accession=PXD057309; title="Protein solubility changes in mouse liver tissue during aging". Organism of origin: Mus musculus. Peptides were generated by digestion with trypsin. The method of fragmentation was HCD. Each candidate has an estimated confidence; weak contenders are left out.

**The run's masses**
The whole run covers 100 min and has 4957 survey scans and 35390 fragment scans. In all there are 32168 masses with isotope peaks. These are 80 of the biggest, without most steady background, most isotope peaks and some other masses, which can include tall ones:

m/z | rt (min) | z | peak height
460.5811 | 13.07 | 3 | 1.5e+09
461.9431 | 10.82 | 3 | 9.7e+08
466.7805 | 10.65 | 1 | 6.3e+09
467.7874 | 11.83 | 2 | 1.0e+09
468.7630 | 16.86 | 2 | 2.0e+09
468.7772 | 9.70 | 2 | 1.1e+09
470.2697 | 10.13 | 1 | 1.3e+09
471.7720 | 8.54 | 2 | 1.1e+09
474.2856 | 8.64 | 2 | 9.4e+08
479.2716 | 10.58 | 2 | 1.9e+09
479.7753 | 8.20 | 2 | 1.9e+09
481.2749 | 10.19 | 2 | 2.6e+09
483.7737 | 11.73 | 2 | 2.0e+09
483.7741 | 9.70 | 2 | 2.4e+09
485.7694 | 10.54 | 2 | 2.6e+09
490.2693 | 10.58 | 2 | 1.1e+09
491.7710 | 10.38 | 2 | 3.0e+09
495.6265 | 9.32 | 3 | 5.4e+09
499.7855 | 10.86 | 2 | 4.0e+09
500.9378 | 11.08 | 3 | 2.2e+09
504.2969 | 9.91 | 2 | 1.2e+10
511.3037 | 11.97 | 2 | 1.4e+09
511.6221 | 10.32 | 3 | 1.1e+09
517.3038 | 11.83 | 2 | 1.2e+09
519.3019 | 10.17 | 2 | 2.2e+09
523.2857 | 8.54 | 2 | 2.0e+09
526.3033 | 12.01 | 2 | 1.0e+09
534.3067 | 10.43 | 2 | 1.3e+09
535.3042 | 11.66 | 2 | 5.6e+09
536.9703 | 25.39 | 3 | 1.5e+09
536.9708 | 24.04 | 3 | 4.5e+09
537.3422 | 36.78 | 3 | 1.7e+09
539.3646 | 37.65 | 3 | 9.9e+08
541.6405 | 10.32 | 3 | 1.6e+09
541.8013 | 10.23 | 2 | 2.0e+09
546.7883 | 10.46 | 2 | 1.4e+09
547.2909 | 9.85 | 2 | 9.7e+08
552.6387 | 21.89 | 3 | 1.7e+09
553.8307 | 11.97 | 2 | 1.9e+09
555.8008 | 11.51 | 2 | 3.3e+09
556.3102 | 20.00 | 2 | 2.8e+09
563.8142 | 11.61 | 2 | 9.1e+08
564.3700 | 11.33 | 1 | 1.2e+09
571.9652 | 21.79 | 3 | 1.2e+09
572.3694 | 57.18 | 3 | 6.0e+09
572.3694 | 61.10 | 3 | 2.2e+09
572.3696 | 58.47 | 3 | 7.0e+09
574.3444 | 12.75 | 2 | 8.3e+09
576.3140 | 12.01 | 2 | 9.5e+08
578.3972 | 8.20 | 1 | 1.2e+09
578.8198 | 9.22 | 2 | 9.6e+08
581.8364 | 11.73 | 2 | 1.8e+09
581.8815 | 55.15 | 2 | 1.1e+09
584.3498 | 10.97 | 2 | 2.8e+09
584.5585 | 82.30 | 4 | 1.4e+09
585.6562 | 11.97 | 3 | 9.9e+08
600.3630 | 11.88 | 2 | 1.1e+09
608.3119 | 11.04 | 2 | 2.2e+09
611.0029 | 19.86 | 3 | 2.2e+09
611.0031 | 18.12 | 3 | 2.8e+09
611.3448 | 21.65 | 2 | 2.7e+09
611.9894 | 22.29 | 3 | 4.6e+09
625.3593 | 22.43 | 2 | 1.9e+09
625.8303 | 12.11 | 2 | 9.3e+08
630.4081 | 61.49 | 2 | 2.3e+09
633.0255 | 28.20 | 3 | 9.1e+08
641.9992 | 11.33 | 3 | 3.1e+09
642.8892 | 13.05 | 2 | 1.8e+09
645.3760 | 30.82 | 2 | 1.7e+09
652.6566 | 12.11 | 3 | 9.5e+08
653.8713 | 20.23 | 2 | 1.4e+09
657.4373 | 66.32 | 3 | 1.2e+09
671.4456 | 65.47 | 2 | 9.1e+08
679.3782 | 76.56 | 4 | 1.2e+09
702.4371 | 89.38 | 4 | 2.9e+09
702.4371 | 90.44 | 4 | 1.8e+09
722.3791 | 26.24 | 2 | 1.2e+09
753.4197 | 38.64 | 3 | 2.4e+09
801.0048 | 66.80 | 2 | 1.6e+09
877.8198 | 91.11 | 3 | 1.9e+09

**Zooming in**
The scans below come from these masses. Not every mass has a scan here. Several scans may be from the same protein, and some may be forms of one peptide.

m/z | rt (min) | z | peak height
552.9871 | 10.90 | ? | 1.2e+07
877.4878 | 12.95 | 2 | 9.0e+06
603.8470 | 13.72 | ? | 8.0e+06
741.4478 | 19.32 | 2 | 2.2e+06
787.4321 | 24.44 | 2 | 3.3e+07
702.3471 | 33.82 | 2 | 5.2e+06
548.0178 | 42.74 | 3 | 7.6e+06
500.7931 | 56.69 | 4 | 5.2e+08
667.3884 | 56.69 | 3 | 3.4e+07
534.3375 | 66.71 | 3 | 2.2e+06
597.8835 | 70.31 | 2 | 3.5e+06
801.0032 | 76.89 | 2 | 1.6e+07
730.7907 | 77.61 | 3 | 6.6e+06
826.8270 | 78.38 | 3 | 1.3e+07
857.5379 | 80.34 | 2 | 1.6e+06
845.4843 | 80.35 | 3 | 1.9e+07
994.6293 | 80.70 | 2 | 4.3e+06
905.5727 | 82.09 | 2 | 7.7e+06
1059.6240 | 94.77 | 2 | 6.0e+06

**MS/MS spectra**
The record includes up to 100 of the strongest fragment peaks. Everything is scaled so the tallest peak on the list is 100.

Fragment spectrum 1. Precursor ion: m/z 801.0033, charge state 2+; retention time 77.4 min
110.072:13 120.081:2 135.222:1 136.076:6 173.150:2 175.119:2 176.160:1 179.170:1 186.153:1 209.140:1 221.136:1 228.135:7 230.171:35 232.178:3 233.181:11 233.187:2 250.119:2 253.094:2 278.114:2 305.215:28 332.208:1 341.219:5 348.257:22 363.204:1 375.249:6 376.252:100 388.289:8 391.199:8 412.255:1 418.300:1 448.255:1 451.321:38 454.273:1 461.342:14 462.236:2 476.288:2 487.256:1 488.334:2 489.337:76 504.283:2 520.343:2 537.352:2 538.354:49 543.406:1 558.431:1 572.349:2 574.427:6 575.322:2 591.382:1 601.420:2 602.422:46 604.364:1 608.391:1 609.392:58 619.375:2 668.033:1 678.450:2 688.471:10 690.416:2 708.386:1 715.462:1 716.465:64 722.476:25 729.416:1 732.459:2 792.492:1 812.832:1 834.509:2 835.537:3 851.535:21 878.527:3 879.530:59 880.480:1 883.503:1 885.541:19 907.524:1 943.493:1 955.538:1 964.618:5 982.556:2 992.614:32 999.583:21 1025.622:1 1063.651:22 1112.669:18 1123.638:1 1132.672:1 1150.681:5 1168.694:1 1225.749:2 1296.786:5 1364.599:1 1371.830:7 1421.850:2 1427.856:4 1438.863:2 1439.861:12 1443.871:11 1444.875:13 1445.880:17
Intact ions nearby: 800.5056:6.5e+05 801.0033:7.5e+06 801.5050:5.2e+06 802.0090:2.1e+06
Explained peaks: y1 +K[+304.2071] at 451.321 | y2 +S at 538.354 | y3 +A at 609.392 | y4 +I at 722.476 | y5 +Y at 885.541 | y6 +N at 999.583 | y7 +L at 1112.669 | y8 +I at 1225.749 | b1 +[+304.2071]-A at 376.252 | b2 +I at 489.337 | b3 +L at 602.422 | b4 +N at 716.465 | b5 +Y at 879.530 | b6 +I at 992.614 | b7 +A at 1063.651 | b8 +S at 1150.681 | y2-H2O at 520.343 | y3-H2O at 591.382 | y6-NH3 at 982.556 | b8-H2O at 1132.672 | a1 at 348.257 | a2 at 461.342 | a3 at 574.427 | a4 at 688.471 | a5 at 851.535 | a6 at 964.618 | prec-NH3++ at 792.492 | int(LN) at 228.135 | int(NY-CO) at 250.119 | int(NY) at 278.114 | int(ILN) at 341.219 | int(LNY) at 391.199 | int(NYIA) at 462.236 | int(ILNY) at 504.283 | imm(Y) at 136.076 | whole tag at 305.215
Suggested sequence: [+304.2071]-AILNYIASK[+304.2071] (confidence 99%)
From: Glutathione S-transferase A3 (Gsta3, P30115)

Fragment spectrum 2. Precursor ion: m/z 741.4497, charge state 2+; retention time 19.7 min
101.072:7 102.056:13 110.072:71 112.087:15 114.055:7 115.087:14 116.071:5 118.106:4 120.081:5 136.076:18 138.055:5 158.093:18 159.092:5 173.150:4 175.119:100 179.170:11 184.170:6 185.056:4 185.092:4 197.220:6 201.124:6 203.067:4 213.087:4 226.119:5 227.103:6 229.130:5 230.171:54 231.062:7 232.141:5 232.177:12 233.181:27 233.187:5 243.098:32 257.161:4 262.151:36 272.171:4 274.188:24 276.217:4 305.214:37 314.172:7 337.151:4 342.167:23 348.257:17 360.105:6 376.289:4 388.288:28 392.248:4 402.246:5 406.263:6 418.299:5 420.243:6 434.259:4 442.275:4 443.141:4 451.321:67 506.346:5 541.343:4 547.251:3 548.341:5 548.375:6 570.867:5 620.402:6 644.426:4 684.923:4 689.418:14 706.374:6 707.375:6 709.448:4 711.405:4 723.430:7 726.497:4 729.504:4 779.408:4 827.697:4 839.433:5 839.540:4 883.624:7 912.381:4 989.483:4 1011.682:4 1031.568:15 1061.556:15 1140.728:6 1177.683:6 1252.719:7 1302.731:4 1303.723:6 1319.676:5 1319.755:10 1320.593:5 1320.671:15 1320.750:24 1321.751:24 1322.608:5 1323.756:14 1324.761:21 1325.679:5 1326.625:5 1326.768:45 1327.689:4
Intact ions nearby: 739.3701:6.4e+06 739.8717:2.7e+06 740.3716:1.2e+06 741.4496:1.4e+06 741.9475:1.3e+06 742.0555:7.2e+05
Explained peaks: y1 +K[+304.2071] at 451.321 | y2 +K[+304.2071] at 883.624 | y3 +Q at 1011.682 | y4 +E at 1140.728 | y4++ at 570.867 | y5++ +V at 620.402 | y6++ +E at 684.923 | b1 +[+42.0106]-A at 114.055 | b2 +E at 243.098 | b3 +V at 342.167 | b6 +EQK[+304.2071] at 1031.568 | a3 at 314.172 | imm(Q) at 101.072 | imm(E) at 102.056 | whole tag at 305.214
Suggested sequence: [+42.0106]-AEVEQK[+304.2071]K[+304.2071] (confidence 99%)
From: Small ribosomal subunit protein uS19 (Rps15, P62843)

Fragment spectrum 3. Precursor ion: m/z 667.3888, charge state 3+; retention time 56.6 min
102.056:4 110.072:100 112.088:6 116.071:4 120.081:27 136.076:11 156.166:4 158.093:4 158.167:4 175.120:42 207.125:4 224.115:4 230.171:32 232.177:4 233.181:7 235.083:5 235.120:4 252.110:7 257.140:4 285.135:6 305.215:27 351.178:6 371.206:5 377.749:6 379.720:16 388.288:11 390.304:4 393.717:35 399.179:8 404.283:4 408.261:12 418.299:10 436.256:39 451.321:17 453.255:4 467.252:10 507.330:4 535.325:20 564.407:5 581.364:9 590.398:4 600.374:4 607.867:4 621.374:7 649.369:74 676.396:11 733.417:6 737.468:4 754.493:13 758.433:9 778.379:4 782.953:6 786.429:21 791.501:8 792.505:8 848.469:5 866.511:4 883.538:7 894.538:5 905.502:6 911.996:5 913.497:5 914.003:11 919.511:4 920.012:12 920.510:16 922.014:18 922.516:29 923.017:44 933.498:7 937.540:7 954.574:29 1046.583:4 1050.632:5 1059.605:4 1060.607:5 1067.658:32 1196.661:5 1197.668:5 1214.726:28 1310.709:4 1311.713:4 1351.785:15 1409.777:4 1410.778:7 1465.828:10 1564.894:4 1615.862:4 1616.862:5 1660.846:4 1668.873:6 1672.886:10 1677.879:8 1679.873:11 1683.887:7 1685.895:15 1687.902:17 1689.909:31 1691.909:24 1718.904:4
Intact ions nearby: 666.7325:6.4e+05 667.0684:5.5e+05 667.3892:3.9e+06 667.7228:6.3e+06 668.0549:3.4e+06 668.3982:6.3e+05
Explained peaks: y1 +R at 175.120 | y3 +FK[+304.2071] at 754.493 | y3++ at 377.749 | y4 +E at 883.538 | y5 +A at 954.574 | y6 +I at 1067.658 | y7 +F at 1214.726 | y7++ at 607.867 | y8 +H at 1351.785 | y8++ at 676.396 | y9 +N at 1465.828 | y9++ at 733.417 | y10 +V at 1564.894 | y10++ at 782.953 | b1 +[+304.2071]-M at 436.256 | b2 +V at 535.325 | b3 +N at 649.369 | b4 +H at 786.429 | b4++ at 393.717 | b5 +F at 933.498 | b5++ at 467.252 | b6 +I at 1046.583 | y1-NH3 at 158.093 | y2-NH3 at 590.398 | y3-NH3 at 737.468 | y4-NH3 at 866.511 | y5-NH3 at 937.540 | y6-NH3 at 1050.632 | a1 at 408.261 | a2 at 507.330 | a3 at 621.374 | a4 at 758.433 | a5 at 905.502 | int(NH-CO) at 224.115 | int(NH) at 252.110 | int(HF-CO) at 257.140 | int(HF) at 285.135 | int(VNH) at 351.178 | int(NHF) at 399.179 | imm(E) at 102.056 | imm(H) at 110.072 | imm(R-NH3) at 112.088 | imm(F) at 120.081 | whole tag at 305.215
Suggested sequence: [+304.2071]-MVNHFIAEFK[+304.2071]R (confidence 99%)
From: Heat shock cognate 71 kDa protein (Hspa8, P63017)

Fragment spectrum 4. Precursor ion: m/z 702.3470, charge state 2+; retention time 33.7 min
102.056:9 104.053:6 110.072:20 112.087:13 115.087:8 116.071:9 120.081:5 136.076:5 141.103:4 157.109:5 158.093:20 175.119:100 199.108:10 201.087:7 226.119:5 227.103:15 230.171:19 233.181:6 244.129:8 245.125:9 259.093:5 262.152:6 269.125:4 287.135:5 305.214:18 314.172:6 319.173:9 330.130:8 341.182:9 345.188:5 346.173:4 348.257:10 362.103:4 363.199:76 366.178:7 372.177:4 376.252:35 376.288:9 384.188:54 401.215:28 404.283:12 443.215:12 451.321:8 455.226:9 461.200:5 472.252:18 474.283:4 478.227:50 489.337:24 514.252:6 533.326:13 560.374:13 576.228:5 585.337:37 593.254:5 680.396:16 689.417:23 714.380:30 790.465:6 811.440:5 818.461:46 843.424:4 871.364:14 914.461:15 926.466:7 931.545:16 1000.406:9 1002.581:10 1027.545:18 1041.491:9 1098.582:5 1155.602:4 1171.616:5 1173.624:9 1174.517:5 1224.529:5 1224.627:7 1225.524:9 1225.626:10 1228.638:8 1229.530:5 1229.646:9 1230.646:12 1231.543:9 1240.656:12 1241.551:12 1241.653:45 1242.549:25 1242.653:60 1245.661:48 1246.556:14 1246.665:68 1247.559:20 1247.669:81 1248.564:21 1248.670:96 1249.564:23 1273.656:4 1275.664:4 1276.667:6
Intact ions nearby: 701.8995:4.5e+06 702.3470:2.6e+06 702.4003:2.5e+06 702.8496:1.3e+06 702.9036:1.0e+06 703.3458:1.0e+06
Explained peaks: y1 +R at 175.119 | y2 +S at 262.152 | y3 +T at 363.199 | y4 +D at 478.227 | y5 +D at 593.254 | y7 +FM at 871.364 | y8 +E at 1000.406 | b1 +[+304.2071]-V at 404.283 | b2 +E at 533.326 | b3 +F at 680.396 | b4 +M at 811.440 | b5 +D at 926.466 | b6 +D at 1041.491 | y1-H2O at 157.109 | y1-NH3 at 158.093 | y2-NH3 at 245.125 | y3-H2O at 345.188 | y3-NH3 at 346.173 | y4-NH3 at 461.200 | y5-NH3 at 576.228 | a1 at 376.288 | int(MDD) at 362.103 | imm(E) at 102.056 | imm(M) at 104.053 | imm(R-NH3) at 112.087 | imm(F) at 120.081 | whole tag at 305.214
Suggested sequence: [+304.2071]-VEFMDDTSR (confidence 99%)
From: Small ribosomal subunit protein eS28 (Rps28, P62858)
Further peaks fit a co-eluting peptide: [+304.2071]-AIAEELAPER [z=2] - y3 at 401.215 | y4 at 472.252 | b2 at 489.337 | b3 at 560.374 | y5 at 585.337 | b4 at 689.417 | y6 at 714.380 | b5 at 818.461 | y7 at 843.424 | y8 at 914.461 | b6 at 931.545 | b7 at 1002.581 | y9 at 1027.545

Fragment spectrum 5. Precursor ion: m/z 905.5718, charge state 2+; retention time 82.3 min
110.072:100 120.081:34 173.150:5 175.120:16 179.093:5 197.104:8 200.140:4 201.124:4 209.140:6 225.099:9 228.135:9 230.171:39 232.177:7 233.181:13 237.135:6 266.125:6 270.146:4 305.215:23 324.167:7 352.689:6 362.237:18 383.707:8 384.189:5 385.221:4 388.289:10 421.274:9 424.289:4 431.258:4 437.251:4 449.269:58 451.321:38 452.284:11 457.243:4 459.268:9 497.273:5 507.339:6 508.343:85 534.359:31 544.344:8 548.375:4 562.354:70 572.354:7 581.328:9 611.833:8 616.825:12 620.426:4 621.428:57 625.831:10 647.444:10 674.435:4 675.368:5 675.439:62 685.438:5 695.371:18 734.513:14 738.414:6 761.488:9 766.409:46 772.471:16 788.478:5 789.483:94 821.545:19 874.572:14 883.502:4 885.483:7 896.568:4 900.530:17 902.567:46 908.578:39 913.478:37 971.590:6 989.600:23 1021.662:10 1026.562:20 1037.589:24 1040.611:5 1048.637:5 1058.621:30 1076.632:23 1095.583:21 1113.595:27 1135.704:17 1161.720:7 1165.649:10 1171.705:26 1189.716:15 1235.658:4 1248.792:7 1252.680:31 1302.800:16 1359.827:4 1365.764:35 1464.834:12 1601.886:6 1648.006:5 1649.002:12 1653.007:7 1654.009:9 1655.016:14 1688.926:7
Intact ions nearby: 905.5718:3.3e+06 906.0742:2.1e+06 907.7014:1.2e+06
Explained peaks: y1 +K[+304.2071] at 451.321 | y2 +G at 508.343 | y3 +I at 621.428 | y4 +I at 734.513 | y5 +S at 821.545 | y6 +S at 908.578 | y7 +I at 1021.662 | y8 +N at 1135.704 | y9 +I at 1248.792 | b1 +[+304.2071]-G at 362.237 | b2 +S at 449.269 | b3 +I at 562.354 | b4 +I at 675.439 | b5 +N at 789.483 | b6 +I at 902.567 | b7 +S at 989.600 | b8 +S at 1076.632 | b9 +I at 1189.716 | b10 +I at 1302.800 | b11 +G at 1359.827 | b2-H2O at 431.258 | b3-H2O at 544.344 | b7-H2O at 971.590 | b8-H2O at 1058.621 | b9-H2O at 1171.705 | a2 at 421.274 | a3 at 534.359 | a4 at 647.444 | a5 at 761.488 | a6 at 874.572 | a8 at 1048.637 | a9 at 1161.720 | prec-H2O++ at 896.568 | int(IN-CO) at 200.140 | int(SI) at 201.124 | int(IN) at 228.135 | whole tag at 305.215
Suggested sequence: [+304.2071]-GSIINISSIIGK[+304.2071] (confidence 99%)
From: (3R)-3-hydroxyacyl-CoA dehydrogenase (Hsd17b8, P50171)

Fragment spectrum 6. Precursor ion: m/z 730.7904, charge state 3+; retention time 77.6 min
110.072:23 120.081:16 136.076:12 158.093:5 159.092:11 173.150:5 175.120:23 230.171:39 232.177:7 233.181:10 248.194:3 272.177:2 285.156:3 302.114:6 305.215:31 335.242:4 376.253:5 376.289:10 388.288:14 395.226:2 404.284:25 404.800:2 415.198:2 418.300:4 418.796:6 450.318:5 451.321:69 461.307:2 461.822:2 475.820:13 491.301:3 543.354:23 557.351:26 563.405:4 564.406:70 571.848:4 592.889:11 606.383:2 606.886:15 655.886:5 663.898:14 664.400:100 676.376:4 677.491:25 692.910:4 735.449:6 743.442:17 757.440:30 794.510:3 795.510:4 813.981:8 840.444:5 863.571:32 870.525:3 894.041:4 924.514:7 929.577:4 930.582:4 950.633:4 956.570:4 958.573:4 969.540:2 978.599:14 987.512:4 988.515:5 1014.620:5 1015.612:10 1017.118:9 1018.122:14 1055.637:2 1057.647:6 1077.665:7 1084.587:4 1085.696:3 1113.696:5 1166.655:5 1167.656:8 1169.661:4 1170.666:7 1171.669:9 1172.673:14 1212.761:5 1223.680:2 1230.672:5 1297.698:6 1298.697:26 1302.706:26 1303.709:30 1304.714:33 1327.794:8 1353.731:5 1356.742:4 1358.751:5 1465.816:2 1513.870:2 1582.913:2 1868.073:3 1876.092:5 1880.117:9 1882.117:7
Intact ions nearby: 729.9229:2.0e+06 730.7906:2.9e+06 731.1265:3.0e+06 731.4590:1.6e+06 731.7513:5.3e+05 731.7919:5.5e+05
Explained peaks: y1 +K[+304.2071] at 451.321 | y2 +L at 564.406 | y3 +I at 677.491 | y4 +W at 863.571 | y5 +D at 978.599 | y6 +V at 1077.665 | y9++ +K[+304.2071]NY at 894.041 | b1 +[+304.2071]-V at 404.284 | b2++ +K[+304.2071] at 418.796 | b3 +N at 950.633 | b3++ at 475.820 | b4 +Y at 1113.696 | b4++ at 557.351 | b5 +V at 1212.761 | b5++ at 606.886 | b6 +D at 1327.794 | b6++ at 664.400 | b7 +W at 1513.870 | b7++ at 757.440 | b8++ +I at 813.981 | b9++ +L at 870.525 | b6-NH3++ at 655.886 | a1 at 376.289 | a4 at 1085.696 | int(DW) at 302.114 | int(DWI) at 415.198 | imm(Y) at 136.076 | imm(W) at 159.092 | whole tag at 305.215
Suggested sequence: [+304.2071]-VK[+304.2071]NYVDWILK[+304.2071] (confidence 99%)
From: Complement C1s-1 subcomponent (C1s2, Q8CFG8) (or a close relative)

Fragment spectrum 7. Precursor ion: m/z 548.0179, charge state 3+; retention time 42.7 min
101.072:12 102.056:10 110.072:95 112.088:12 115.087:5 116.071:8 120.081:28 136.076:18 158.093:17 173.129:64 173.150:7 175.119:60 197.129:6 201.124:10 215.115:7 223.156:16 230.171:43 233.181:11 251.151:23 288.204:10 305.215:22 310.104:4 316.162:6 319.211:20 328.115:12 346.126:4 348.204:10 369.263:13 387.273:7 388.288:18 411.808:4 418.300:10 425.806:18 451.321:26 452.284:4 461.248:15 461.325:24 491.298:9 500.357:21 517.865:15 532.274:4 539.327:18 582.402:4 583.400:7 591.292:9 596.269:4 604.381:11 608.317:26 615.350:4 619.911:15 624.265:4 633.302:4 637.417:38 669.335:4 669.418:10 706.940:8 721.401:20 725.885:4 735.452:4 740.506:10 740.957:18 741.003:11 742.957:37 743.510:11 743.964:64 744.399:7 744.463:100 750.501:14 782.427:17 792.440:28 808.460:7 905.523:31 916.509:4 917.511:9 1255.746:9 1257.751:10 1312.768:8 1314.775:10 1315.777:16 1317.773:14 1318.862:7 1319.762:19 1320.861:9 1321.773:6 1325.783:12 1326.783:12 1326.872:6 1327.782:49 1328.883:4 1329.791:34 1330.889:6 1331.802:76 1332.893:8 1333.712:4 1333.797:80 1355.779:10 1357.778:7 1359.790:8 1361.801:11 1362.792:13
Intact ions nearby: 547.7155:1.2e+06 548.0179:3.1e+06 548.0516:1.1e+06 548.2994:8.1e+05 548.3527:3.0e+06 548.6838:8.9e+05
Explained peaks: y1 +R at 175.119 | y5 at 461.248 | y6 +F at 608.317 | y7 +I at 721.401 | y8 +A at 792.440 | y9 +I at 905.523 | b1++ +[+304.2071]-K[+304.2071] at 369.263 | b2++ +I at 425.806 | b3++ +A at 461.325 | b4++ +I at 517.865 | b6++ +FG at 619.911 | y1-NH3 at 158.093 | y2-NH3 at 215.115 | y3-NH3 at 316.162 | y6-NH3 at 591.292 | imm(R-NH3) at 112.088 | imm(F) at 120.081 | whole tag at 305.215
Suggested sequence: [+304.2071]-K[+304.2071]IAIFGATGR (confidence 99%)
From: Flavin reductase (NADPH) (Blvrb, Q923D2)

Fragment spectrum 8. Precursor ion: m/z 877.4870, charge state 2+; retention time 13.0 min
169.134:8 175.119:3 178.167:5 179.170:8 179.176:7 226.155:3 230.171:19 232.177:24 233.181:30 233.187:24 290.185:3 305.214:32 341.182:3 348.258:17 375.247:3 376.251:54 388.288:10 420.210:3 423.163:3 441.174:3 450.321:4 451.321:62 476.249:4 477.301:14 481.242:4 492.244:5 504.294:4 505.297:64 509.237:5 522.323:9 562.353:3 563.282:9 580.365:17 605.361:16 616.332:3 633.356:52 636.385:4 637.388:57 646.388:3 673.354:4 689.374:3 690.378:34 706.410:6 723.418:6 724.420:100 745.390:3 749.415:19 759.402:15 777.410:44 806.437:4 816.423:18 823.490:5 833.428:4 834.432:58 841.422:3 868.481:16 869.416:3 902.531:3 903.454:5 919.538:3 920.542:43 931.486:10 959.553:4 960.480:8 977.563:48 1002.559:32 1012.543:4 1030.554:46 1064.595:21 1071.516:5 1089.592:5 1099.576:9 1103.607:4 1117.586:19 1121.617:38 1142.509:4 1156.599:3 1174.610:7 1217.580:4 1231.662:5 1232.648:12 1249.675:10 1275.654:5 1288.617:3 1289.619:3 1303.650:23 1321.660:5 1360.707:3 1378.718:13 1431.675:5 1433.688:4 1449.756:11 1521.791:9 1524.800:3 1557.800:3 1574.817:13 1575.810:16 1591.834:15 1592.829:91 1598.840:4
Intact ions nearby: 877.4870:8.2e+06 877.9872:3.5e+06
Explained peaks: y1 +K[+304.2071] at 451.321 | y2 +E at 580.365 | y3 +G at 637.388 | y4 +S at 724.420 | y5 +V at 823.490 | y6 +P at 920.542 | y7 +G at 977.563 | y8 +S at 1064.595 | y9 +G at 1121.617 | y10 +Q at 1249.675 | y11 +E at 1378.718 | b1 +[+304.2071]-A at 376.251 | b2 +E at 505.297 | b3 +Q at 633.356 | b4 +G at 690.378 | b5 +S at 777.410 | b6 +G at 834.432 | b7 +P at 931.486 | b8 +V at 1030.554 | b9 +S at 1117.586 | b10 +G at 1174.610 | b11 +E at 1303.650 | y2-H2O at 562.353 | y4-H2O at 706.410 | y6-H2O at 902.531 | y7-H2O at 959.553 | y9-H2O at 1103.607 | y10-H2O at 1231.662 | y10-NH3 at 1232.648 | y11-H2O at 1360.707 | b3-NH3 at 616.332 | b4-NH3 at 673.354 | b5-H2O at 759.402 | b6-H2O at 816.423 | b8-H2O at 1012.543 | b9-H2O at 1099.576 | b10-H2O at 1156.599 | a1 at 348.258 | a2 at 477.301 | a3 at 605.361 | a5 at 749.415 | a6 at 806.437 | a8 at 1002.559 | a9 at 1089.592 | a11 at 1275.654 | prec-H2O++ at 868.481 | int(SGPV) at 341.182 | whole tag at 305.214
Suggested sequence: [+304.2071]-AEQGSGPVSGEK[+304.2071] (confidence 99%)
From: Collagen alpha-3(VI) chain (Col6a3, E9PWQ3)

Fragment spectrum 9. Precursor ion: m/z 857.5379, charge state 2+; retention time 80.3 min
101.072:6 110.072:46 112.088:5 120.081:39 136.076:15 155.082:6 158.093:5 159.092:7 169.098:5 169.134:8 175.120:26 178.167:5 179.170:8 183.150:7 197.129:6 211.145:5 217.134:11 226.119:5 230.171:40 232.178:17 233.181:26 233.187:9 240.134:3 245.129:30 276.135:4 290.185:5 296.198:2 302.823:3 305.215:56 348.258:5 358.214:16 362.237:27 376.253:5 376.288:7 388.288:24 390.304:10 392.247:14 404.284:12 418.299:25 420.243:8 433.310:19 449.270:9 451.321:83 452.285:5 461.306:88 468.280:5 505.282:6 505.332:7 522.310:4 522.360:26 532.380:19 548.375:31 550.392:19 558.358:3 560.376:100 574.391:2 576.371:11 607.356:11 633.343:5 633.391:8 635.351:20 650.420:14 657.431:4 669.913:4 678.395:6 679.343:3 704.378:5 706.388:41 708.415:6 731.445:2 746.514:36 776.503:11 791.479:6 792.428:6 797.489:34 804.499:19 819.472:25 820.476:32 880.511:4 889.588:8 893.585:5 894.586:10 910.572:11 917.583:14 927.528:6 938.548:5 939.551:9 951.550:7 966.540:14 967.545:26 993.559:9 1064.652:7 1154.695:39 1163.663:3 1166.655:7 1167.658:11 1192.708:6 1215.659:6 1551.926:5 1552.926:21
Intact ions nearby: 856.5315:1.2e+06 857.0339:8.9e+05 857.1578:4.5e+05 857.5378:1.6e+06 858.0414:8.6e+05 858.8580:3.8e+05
Explained peaks: y1 +K[+304.2071] at 451.321 | y2 +A at 522.360 | y3 +Q at 650.420 | y4 +F at 797.489 | y5 +I at 910.572 | y7 +PF at 1154.695 | b1 +[+304.2071]-G at 362.237 | b2 +V at 461.306 | b3 +V at 560.376 | b4 +P at 657.431 | b5 +F at 804.499 | b6 +I at 917.583 | b7 +F at 1064.652 | b8 +Q at 1192.708 | y2-NH3 at 505.332 | y3-NH3 at 633.391 | a2 at 433.310 | a3 at 532.380 | a5 at 776.503 | a6 at 889.588 | int(VVP) at 296.198 | int(PFI) at 358.214 | int(PFIF) at 505.282 | int(PFIFQ) at 633.343 | int(PFIFQA) at 704.378 | imm(Q) at 101.072 | imm(F) at 120.081 | whole tag at 305.215
Suggested sequence: [+304.2071]-GVVPFIFQAK[+304.2071] (confidence 99%)
From: Collagen alpha-3(VI) chain (Col6a3, E9PWQ3)
Further peaks fit a co-eluting peptide: [+304.2071]-SGWALFPVVK[+304.2071] [z=2] - b2 at 449.270 | y2 at 550.392 | b3 at 635.351 | b4 at 706.388 | y4 at 746.514 | b5 at 819.472 | y5 at 893.585 | b6 at 966.540

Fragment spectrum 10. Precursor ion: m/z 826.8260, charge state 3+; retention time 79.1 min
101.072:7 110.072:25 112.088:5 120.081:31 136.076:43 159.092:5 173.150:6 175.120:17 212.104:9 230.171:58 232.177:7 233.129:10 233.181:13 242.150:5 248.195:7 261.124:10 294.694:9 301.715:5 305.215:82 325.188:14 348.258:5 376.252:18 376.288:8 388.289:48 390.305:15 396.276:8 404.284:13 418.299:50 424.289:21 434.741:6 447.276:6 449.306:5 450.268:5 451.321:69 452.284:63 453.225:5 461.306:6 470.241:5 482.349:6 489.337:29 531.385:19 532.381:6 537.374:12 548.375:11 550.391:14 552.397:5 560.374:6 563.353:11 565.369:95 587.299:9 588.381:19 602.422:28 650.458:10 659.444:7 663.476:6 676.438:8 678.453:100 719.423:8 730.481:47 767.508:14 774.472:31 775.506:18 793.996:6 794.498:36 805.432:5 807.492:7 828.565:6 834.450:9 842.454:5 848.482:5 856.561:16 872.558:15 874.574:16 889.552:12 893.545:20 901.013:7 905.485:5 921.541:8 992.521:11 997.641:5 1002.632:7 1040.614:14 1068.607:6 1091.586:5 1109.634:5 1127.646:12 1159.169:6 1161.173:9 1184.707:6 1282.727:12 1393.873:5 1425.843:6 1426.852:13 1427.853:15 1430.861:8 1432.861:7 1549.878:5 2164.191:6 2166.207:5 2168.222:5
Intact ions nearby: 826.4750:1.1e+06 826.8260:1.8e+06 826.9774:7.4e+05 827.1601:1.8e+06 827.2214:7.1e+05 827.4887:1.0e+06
Explained peaks: y1 +K[+304.2071] at 451.321 | y2 +N at 565.369 | y3 +L at 678.453 | y4 +E at 807.492 | b1 +[+304.2071]-L at 418.299 | b2 +L at 531.385 | b3 +Q at 659.444 | b4 +D at 774.472 | b5 +F at 921.541 | b6 +F at 1068.607 | b10++ at 901.013 | a1 at 390.305 | a5 at 893.545 | a6 at 1040.614 | imm(Q) at 101.072 | imm(F) at 120.081 | whole tag at 305.215
Suggested sequence: [+304.2071]-LLQDFFNGK[+304.2071]ELNK[+304.2071] (confidence 99%)
From: Heat shock cognate 71 kDa protein (Hspa8, P63017) (or a close relative)

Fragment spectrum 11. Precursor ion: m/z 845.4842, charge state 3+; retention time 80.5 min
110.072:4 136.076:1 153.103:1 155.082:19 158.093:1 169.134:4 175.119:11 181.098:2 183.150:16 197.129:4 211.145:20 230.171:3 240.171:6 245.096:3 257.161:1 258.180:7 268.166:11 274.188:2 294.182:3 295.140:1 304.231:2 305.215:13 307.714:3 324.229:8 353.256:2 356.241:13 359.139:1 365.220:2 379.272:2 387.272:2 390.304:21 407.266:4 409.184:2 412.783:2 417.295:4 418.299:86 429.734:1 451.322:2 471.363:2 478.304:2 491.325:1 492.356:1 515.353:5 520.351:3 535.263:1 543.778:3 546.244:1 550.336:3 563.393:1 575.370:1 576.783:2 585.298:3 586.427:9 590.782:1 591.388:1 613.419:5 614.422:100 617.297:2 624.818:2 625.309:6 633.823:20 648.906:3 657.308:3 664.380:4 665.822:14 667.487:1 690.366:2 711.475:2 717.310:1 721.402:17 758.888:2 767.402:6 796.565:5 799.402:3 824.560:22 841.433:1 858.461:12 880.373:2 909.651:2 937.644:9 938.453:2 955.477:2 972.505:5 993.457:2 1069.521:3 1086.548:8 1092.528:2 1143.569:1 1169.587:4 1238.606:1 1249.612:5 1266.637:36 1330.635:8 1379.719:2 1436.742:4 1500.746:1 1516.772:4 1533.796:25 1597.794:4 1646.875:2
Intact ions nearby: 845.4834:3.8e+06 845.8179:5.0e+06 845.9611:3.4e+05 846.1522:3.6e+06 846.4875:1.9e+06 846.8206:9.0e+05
Explained peaks: y1 +R at 175.119 | y2 +V at 274.188 | y3 +I at 387.272 | y4 +Y at 550.336 | y5 +N at 664.380 | y6 +G at 721.402 | y7 +H at 858.461 | y7++ at 429.734 | y8 +N at 972.505 | y9 +N at 1086.548 | y9++ at 543.778 | y10++ +M[+15.9949] at 617.297 | y11 +P at 1330.635 | y11++ at 665.822 | y13 +GL at 1500.746 | y14 +P at 1597.794 | y14++ at 799.402 | b1 +[+304.2071]-I at 418.299 | b2 +P at 515.353 | b3 +V at 614.422 | b4 +P at 711.475 | b5 +I at 824.560 | b6 +L at 937.644 | y1-NH3 at 158.093 | y2-NH3 at 257.161 | y7-NH3 at 841.433 | y8-NH3 at 955.477 | y9-NH3 at 1069.521 | y9-NH3++ at 535.263 | y10-CH4SO at 1169.587 | y10-CH4SO++ at 585.298 | y11-CH4SO at 1266.637 | y11-CH4SO++ at 633.823 | y11-NH3++ at 657.308 | y12-CH4SO at 1379.719 | y13-CH4SO at 1436.742 | y14-CH4SO at 1533.796 | y14-CH4SO++ at 767.402 | y15-CH4SO at 1646.875 | a1 at 390.304 | a3 at 586.427 | a5 at 796.565 | a6 at 909.651 | int(PG) at 155.082 | int(PV-CO) at 169.134 | int(PI-CO) at 183.150 | int(PV) at 197.129 | int(PI) at 211.145 | int(PM[+15.9949]) at 245.096 | int(LPG) at 268.166 | int(PVP) at 294.182 | int(PIL) at 324.229 | int(PM[+15.9949]N) at 359.139 | int(PGLP) at 365.220 | int(PVPI) at 407.266 | int(PILPG) at 478.304 | int(PVPIL) at 520.351 | int(PILPGL) at 591.388 | imm(H) at 110.072 | imm(Y) at 136.076 | whole tag at 305.215
Suggested sequence: [+304.2071]-IPVPILPGLPM[+15.9949]NNHGNYIVR (confidence 99%)
From: Electron transfer flavoprotein-ubiquinone oxidoreductase, mitochondrial (Etfdh, Q921G7)

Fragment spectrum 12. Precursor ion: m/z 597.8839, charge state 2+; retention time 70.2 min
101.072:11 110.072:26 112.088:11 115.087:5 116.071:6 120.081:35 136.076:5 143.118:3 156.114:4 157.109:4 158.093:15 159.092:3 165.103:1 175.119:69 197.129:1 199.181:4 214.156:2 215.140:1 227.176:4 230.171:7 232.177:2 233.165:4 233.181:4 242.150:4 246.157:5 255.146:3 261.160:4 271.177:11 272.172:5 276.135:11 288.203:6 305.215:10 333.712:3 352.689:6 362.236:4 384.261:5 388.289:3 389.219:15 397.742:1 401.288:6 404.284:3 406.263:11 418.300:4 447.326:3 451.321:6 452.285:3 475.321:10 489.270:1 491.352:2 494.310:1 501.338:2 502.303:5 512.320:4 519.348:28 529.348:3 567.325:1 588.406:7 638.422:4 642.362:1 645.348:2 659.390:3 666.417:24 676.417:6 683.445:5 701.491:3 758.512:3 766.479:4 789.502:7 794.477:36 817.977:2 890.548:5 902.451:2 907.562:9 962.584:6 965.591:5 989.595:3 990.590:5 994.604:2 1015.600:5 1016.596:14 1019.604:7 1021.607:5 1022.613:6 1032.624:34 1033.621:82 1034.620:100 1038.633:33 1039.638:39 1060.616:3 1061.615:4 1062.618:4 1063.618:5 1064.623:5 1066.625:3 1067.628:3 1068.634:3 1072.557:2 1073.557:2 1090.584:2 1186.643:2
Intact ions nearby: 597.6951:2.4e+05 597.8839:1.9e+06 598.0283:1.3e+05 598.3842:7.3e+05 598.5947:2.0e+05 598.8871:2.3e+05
Explained peaks: y1 +R at 175.119 | y2 +L at 288.203 | y3 +L at 401.288 | y4 +Q at 529.348 | y5 +F at 676.417 | y6 +L at 789.502 | b1 +[+304.2071]-T at 406.263 | b2 +L at 519.348 | b3 +F at 666.417 | b4 +Q at 794.477 | b5 +L at 907.562 | y1-H2O at 157.109 | y1-NH3 at 158.093 | y2-NH3 at 271.177 | y3-NH3 at 384.261 | y4-NH3 at 512.320 | y5-NH3 at 659.390 | b2-H2O at 501.338 | a2 at 491.352 | a3 at 638.422 | a4 at 766.479 | int(LFQ) at 389.219 | int(LFQL) at 502.303 | imm(Q) at 101.072 | imm(R-NH3) at 112.088 | imm(F) at 120.081 | whole tag at 305.215
Suggested sequence: [+304.2071]-TLFQLLR (confidence 99%)
From: NADH dehydrogenase [ubiquinone] 1 beta subcomplex subunit 1 (Ndufb1, P0DN34)

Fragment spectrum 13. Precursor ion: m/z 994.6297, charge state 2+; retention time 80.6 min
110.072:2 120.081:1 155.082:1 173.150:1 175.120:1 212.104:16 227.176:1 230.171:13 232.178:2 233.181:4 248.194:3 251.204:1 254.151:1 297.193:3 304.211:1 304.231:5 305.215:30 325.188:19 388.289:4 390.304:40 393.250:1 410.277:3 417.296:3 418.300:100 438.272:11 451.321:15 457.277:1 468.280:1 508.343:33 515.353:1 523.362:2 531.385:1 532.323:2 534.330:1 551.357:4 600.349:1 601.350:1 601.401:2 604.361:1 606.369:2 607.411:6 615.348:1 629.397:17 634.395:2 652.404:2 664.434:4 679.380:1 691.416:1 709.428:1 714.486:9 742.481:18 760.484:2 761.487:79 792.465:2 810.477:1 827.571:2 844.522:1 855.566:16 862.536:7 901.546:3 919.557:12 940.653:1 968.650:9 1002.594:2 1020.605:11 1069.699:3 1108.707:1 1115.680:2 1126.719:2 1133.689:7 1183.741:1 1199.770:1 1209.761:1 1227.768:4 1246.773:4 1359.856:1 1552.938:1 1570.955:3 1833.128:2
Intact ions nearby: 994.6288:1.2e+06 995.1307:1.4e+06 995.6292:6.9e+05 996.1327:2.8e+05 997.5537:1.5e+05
Explained peaks: y1 +K[+304.2071] at 451.321 | y2 +G at 508.343 | y3 +V at 607.411 | y4 +G at 664.434 | y5 +P at 761.487 | y6 +T at 862.536 | y7 +G at 919.557 | y8 +T at 1020.605 | y9 +L at 1133.689 | y10 +L at 1246.773 | y11 +I at 1359.856 | y13 +PN at 1570.955 | b1 +[+304.2071]-L at 418.300 | b2 +P at 515.353 | b3 +N at 629.397 | b4 +I at 742.481 | b5 +L at 855.566 | b6 +L at 968.650 | b7 +T at 1069.699 | b8 +G at 1126.719 | b9 +T at 1227.768 | y6-H2O at 844.522 | y7-H2O at 901.546 | y8-H2O at 1002.594 | y9-H2O at 1115.680 | y13-H2O at 1552.938 | b8-H2O at 1108.707 | b9-H2O at 1209.761 | a1 at 390.304 | a3 at 601.401 | a4 at 714.486 | a5 at 827.571 | a6 at 940.653 | a9 at 1199.770 | int(PG) at 155.082 | int(PN) at 212.104 | int(IL) at 227.176 | int(PGV) at 254.151 | int(PNI) at 325.188 | int(PNIL) at 438.272 | int(PNILL) at 551.357 | int(PNILLT) at 652.404 | whole tag at 305.215
Suggested sequence: [+304.2071]-LPNILLTGTPGVGK[+304.2071] (confidence 99%)
From: Adenylate kinase isoenzyme 6 (Ak6, Q8VCP8)

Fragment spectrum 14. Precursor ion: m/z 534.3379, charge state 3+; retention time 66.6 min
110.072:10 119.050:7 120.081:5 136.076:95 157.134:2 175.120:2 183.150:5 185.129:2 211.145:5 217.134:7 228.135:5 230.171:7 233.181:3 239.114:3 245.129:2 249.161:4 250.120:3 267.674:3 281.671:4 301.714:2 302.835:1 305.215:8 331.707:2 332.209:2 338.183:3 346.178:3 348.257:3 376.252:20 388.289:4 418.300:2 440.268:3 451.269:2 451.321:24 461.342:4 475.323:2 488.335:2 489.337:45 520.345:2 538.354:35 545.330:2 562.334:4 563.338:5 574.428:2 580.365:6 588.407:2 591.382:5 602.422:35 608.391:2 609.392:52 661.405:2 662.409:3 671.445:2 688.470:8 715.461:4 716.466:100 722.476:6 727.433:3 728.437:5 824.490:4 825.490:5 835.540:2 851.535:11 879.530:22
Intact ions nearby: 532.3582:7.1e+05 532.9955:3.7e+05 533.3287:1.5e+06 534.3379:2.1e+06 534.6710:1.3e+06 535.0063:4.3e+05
The same neutral mass as scan 1, in a different charge state, but 11 min earlier. Recurring here: that scan's b2, b3, b4, b5, y1, y2, y3 and y4.
Explained peaks: y1 +K[+304.2071] at 451.321 | y2 +S at 538.354 | y3 +A at 609.392 | y4 +I at 722.476 | b1 +[+304.2071]-A at 376.252 | b2 +I at 489.337 | b3 +L at 602.422 | b4 +N at 716.466 | b5 +Y at 879.530 | y2-H2O at 520.345 | y3-H2O at 591.382 | a1 at 348.257 | a2 at 461.342 | a3 at 574.428 | a4 at 688.470 | a5 at 851.535 | int(IA-CO) at 157.134 | int(IA) at 185.129 | int(LN) at 228.135 | imm(Y) at 136.076 | whole tag at 305.215
Suggested sequence: [+304.2071]-AILNYIASK[+304.2071] (confidence 99%)
From: Glutathione S-transferase A3 (Gsta3, P30115)

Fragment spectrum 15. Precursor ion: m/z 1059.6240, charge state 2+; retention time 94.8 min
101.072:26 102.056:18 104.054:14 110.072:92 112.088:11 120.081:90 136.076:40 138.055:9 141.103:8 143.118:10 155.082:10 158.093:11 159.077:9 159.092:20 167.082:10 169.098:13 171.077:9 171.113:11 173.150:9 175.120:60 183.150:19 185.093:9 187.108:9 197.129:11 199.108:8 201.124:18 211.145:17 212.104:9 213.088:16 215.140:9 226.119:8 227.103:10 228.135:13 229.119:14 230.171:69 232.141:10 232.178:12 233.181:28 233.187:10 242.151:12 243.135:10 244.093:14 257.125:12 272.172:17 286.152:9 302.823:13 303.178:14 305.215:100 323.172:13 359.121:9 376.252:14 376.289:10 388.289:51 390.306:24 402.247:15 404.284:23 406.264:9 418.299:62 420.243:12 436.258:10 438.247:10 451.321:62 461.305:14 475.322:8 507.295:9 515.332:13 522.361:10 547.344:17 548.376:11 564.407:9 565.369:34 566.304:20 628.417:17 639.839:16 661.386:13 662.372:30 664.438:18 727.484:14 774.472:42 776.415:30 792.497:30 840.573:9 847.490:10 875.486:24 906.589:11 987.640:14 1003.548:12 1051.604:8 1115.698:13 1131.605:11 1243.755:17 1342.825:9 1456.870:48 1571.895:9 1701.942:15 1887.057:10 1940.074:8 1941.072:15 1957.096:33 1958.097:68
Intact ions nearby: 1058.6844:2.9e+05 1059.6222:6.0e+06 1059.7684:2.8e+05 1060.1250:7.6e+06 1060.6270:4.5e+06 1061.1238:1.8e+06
Explained peaks: y1 +R at 175.120 | y2 +G at 232.141 | y3 +A at 303.178 | y4 +V at 402.247 | y5 +L at 515.332 | y6 +L at 628.417 | y7 +V at 727.484 | y8 +L at 840.573 | y9 +F at 987.640 | y10 +Q at 1115.698 | y11 +Q at 1243.755 | y12 +V at 1342.825 | y13 +N at 1456.870 | y14 +D at 1571.895 | b1 +[+304.2071]-I at 418.299 | b2 +E at 547.344 | b3 +D at 662.372 | b4 +N at 776.415 | b5 +V at 875.486 | b6 +Q at 1003.548 | b7 +Q at 1131.605 | y1-NH3 at 158.093 | y3-NH3 at 286.152 | a1 at 390.306 | a5 at 847.490 | int(VAG) at 228.135 | int(EDN) at 359.121 | imm(Q) at 101.072 | imm(E) at 102.056 | imm(R-NH3) at 112.088 | imm(F) at 120.081 | whole tag at 305.215
Suggested sequence: [+304.2071]-IEDNVQQFLVLLVAGR (confidence 99%)
From: Collagen alpha-3(VI) chain (Col6a3, E9PWQ3)

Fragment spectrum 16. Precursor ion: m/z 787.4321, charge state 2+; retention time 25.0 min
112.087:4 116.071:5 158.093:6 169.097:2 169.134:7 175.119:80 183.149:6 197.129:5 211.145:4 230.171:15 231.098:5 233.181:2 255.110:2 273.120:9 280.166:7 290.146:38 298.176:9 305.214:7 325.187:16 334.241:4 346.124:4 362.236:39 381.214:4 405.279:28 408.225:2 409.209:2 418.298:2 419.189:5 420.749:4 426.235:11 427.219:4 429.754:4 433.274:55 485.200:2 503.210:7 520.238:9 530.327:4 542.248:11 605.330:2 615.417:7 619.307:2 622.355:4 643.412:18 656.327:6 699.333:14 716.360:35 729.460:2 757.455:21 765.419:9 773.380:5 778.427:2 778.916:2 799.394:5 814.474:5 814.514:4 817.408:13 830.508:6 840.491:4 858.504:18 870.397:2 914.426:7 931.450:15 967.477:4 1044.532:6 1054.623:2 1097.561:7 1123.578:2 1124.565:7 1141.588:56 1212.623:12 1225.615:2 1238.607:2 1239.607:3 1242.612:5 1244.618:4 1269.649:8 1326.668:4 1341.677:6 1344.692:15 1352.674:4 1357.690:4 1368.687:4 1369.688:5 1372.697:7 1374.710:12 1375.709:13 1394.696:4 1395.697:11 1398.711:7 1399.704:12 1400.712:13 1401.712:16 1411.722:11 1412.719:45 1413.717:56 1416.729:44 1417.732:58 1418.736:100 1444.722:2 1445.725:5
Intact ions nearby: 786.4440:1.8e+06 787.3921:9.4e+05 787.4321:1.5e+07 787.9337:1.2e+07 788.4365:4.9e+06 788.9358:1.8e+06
Explained peaks: y1 +R at 175.119 | y2 +D at 290.146 | y3 +E at 419.189 | y4 +T at 520.238 | y5 +V at 619.307 | y6 +P at 716.360 | y7 +T at 817.408 | y7++ at 409.209 | y8 +N at 931.450 | y9 +L at 1044.532 | y10 +P at 1141.588 | y11 +A at 1212.623 | b1 +[+304.2071]-G at 362.236 | b2 +A at 433.274 | b3 +P at 530.327 | b4 +L at 643.412 | b5 +N at 757.455 | b6 +T at 858.504 | b8 +PV at 1054.623 | y1-NH3 at 158.093 | y2-NH3 at 273.120 | y4-NH3 at 503.210 | y6-NH3 at 699.333 | y7-H2O at 799.394 | y8-NH3 at 914.426 | y10-H2O at 1123.578 | y10-NH3 at 1124.565 | b6-H2O at 840.491 | a1 at 334.241 | a2 at 405.279 | a4 at 615.417 | a5 at 729.460 | a6 at 830.508 | prec-H2O++ at 778.427 | prec-NH3++ at 778.916 | int(AP) at 169.097 | int(PV-CO) at 169.134 | int(PL-CO) at 183.149 | int(PV) at 197.129 | int(PL) at 211.145 | int(TE) at 231.098 | int(TPV-H2O) at 280.166 | int(TPV) at 298.176 | int(PLN) at 325.187 | int(TED) at 346.124 | int(PLNT) at 426.235 | int(PVTE) at 427.219 | int(PVTED) at 542.248 | int(PLNTPV) at 622.355 | imm(R-NH3) at 112.087 | whole tag at 305.214
Suggested sequence: [+304.2071]-GAPLNTPVTEDR (confidence 99%)
From: Electron transfer flavoprotein-ubiquinone oxidoreductase, mitochondrial (Etfdh, Q921G7)

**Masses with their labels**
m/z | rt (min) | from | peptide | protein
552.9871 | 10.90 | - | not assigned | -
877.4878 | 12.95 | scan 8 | [+304.2071]-AEQGSGPVSGEK[+304.2071] | Col6a3
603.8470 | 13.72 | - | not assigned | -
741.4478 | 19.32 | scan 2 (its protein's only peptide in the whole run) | [+42.0106]-AEVEQK[+304.2071]K[+304.2071] | Rps15 (rests on one peptide)
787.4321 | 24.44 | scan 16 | [+304.2071]-GAPLNTPVTEDR | Etfdh
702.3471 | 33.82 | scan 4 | [+304.2071]-VEFMDDTSR | Rps28
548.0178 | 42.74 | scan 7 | [+304.2071]-K[+304.2071]IAIFGATGR | Blvrb
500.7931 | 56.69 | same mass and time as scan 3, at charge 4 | [+304.2071]-MVNHFIAEFK[+304.2071]R | Hspa8
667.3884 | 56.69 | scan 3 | [+304.2071]-MVNHFIAEFK[+304.2071]R | Hspa8
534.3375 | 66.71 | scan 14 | [+304.2071]-AILNYIASK[+304.2071] | Gsta3
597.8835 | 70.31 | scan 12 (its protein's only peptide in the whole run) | [+304.2071]-TLFQLLR | Ndufb1 (rests on one peptide)
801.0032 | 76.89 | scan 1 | [+304.2071]-AILNYIASK[+304.2071] | Gsta3
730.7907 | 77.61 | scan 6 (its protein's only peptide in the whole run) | [+304.2071]-VK[+304.2071]NYVDWILK[+304.2071] | C1s2 (or a close relative) (rests on one peptide)
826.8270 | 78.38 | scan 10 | [+304.2071]-LLQDFFNGK[+304.2071]ELNK[+304.2071] | Hspa8 (or a close relative)
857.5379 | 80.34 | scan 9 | [+304.2071]-GVVPFIFQAK[+304.2071] | Col6a3
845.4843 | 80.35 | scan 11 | [+304.2071]-IPVPILPGLPM[+15.9949]NNHGNYIVR | Etfdh
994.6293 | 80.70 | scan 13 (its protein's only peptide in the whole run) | [+304.2071]-LPNILLTGTPGVGK[+304.2071] | Ak6 (rests on one peptide)
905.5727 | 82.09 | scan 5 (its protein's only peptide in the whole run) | [+304.2071]-GSIINISSIIGK[+304.2071] | Hsd17b8 (rests on one peptide)
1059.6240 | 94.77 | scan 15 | [+304.2071]-IEDNVQQFLVLLVAGR | Col6a3

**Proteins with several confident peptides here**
- Scans 3 and 10: 2 peptides of Heat shock cognate 71 kDa protein (Hspa8, P63017). These scans cover residues 237-247 and 349-361 of its 646 residues. 1 of the peptides could also come from a close relative.
- Scans 8, 9 and 15: 3 peptides of Collagen alpha-3(VI) chain (Col6a3, E9PWQ3). These scans cover residues 935-950, 966-975 and 1014-1025 of its 3284 residues.
- Scans 11 and 16: 2 peptides of Electron transfer flavoprotein-ubiquinone oxidoreductase, mitochondrial (Etfdh, Q921G7). These scans cover residues 134-145 and 155-174 of its 616 residues.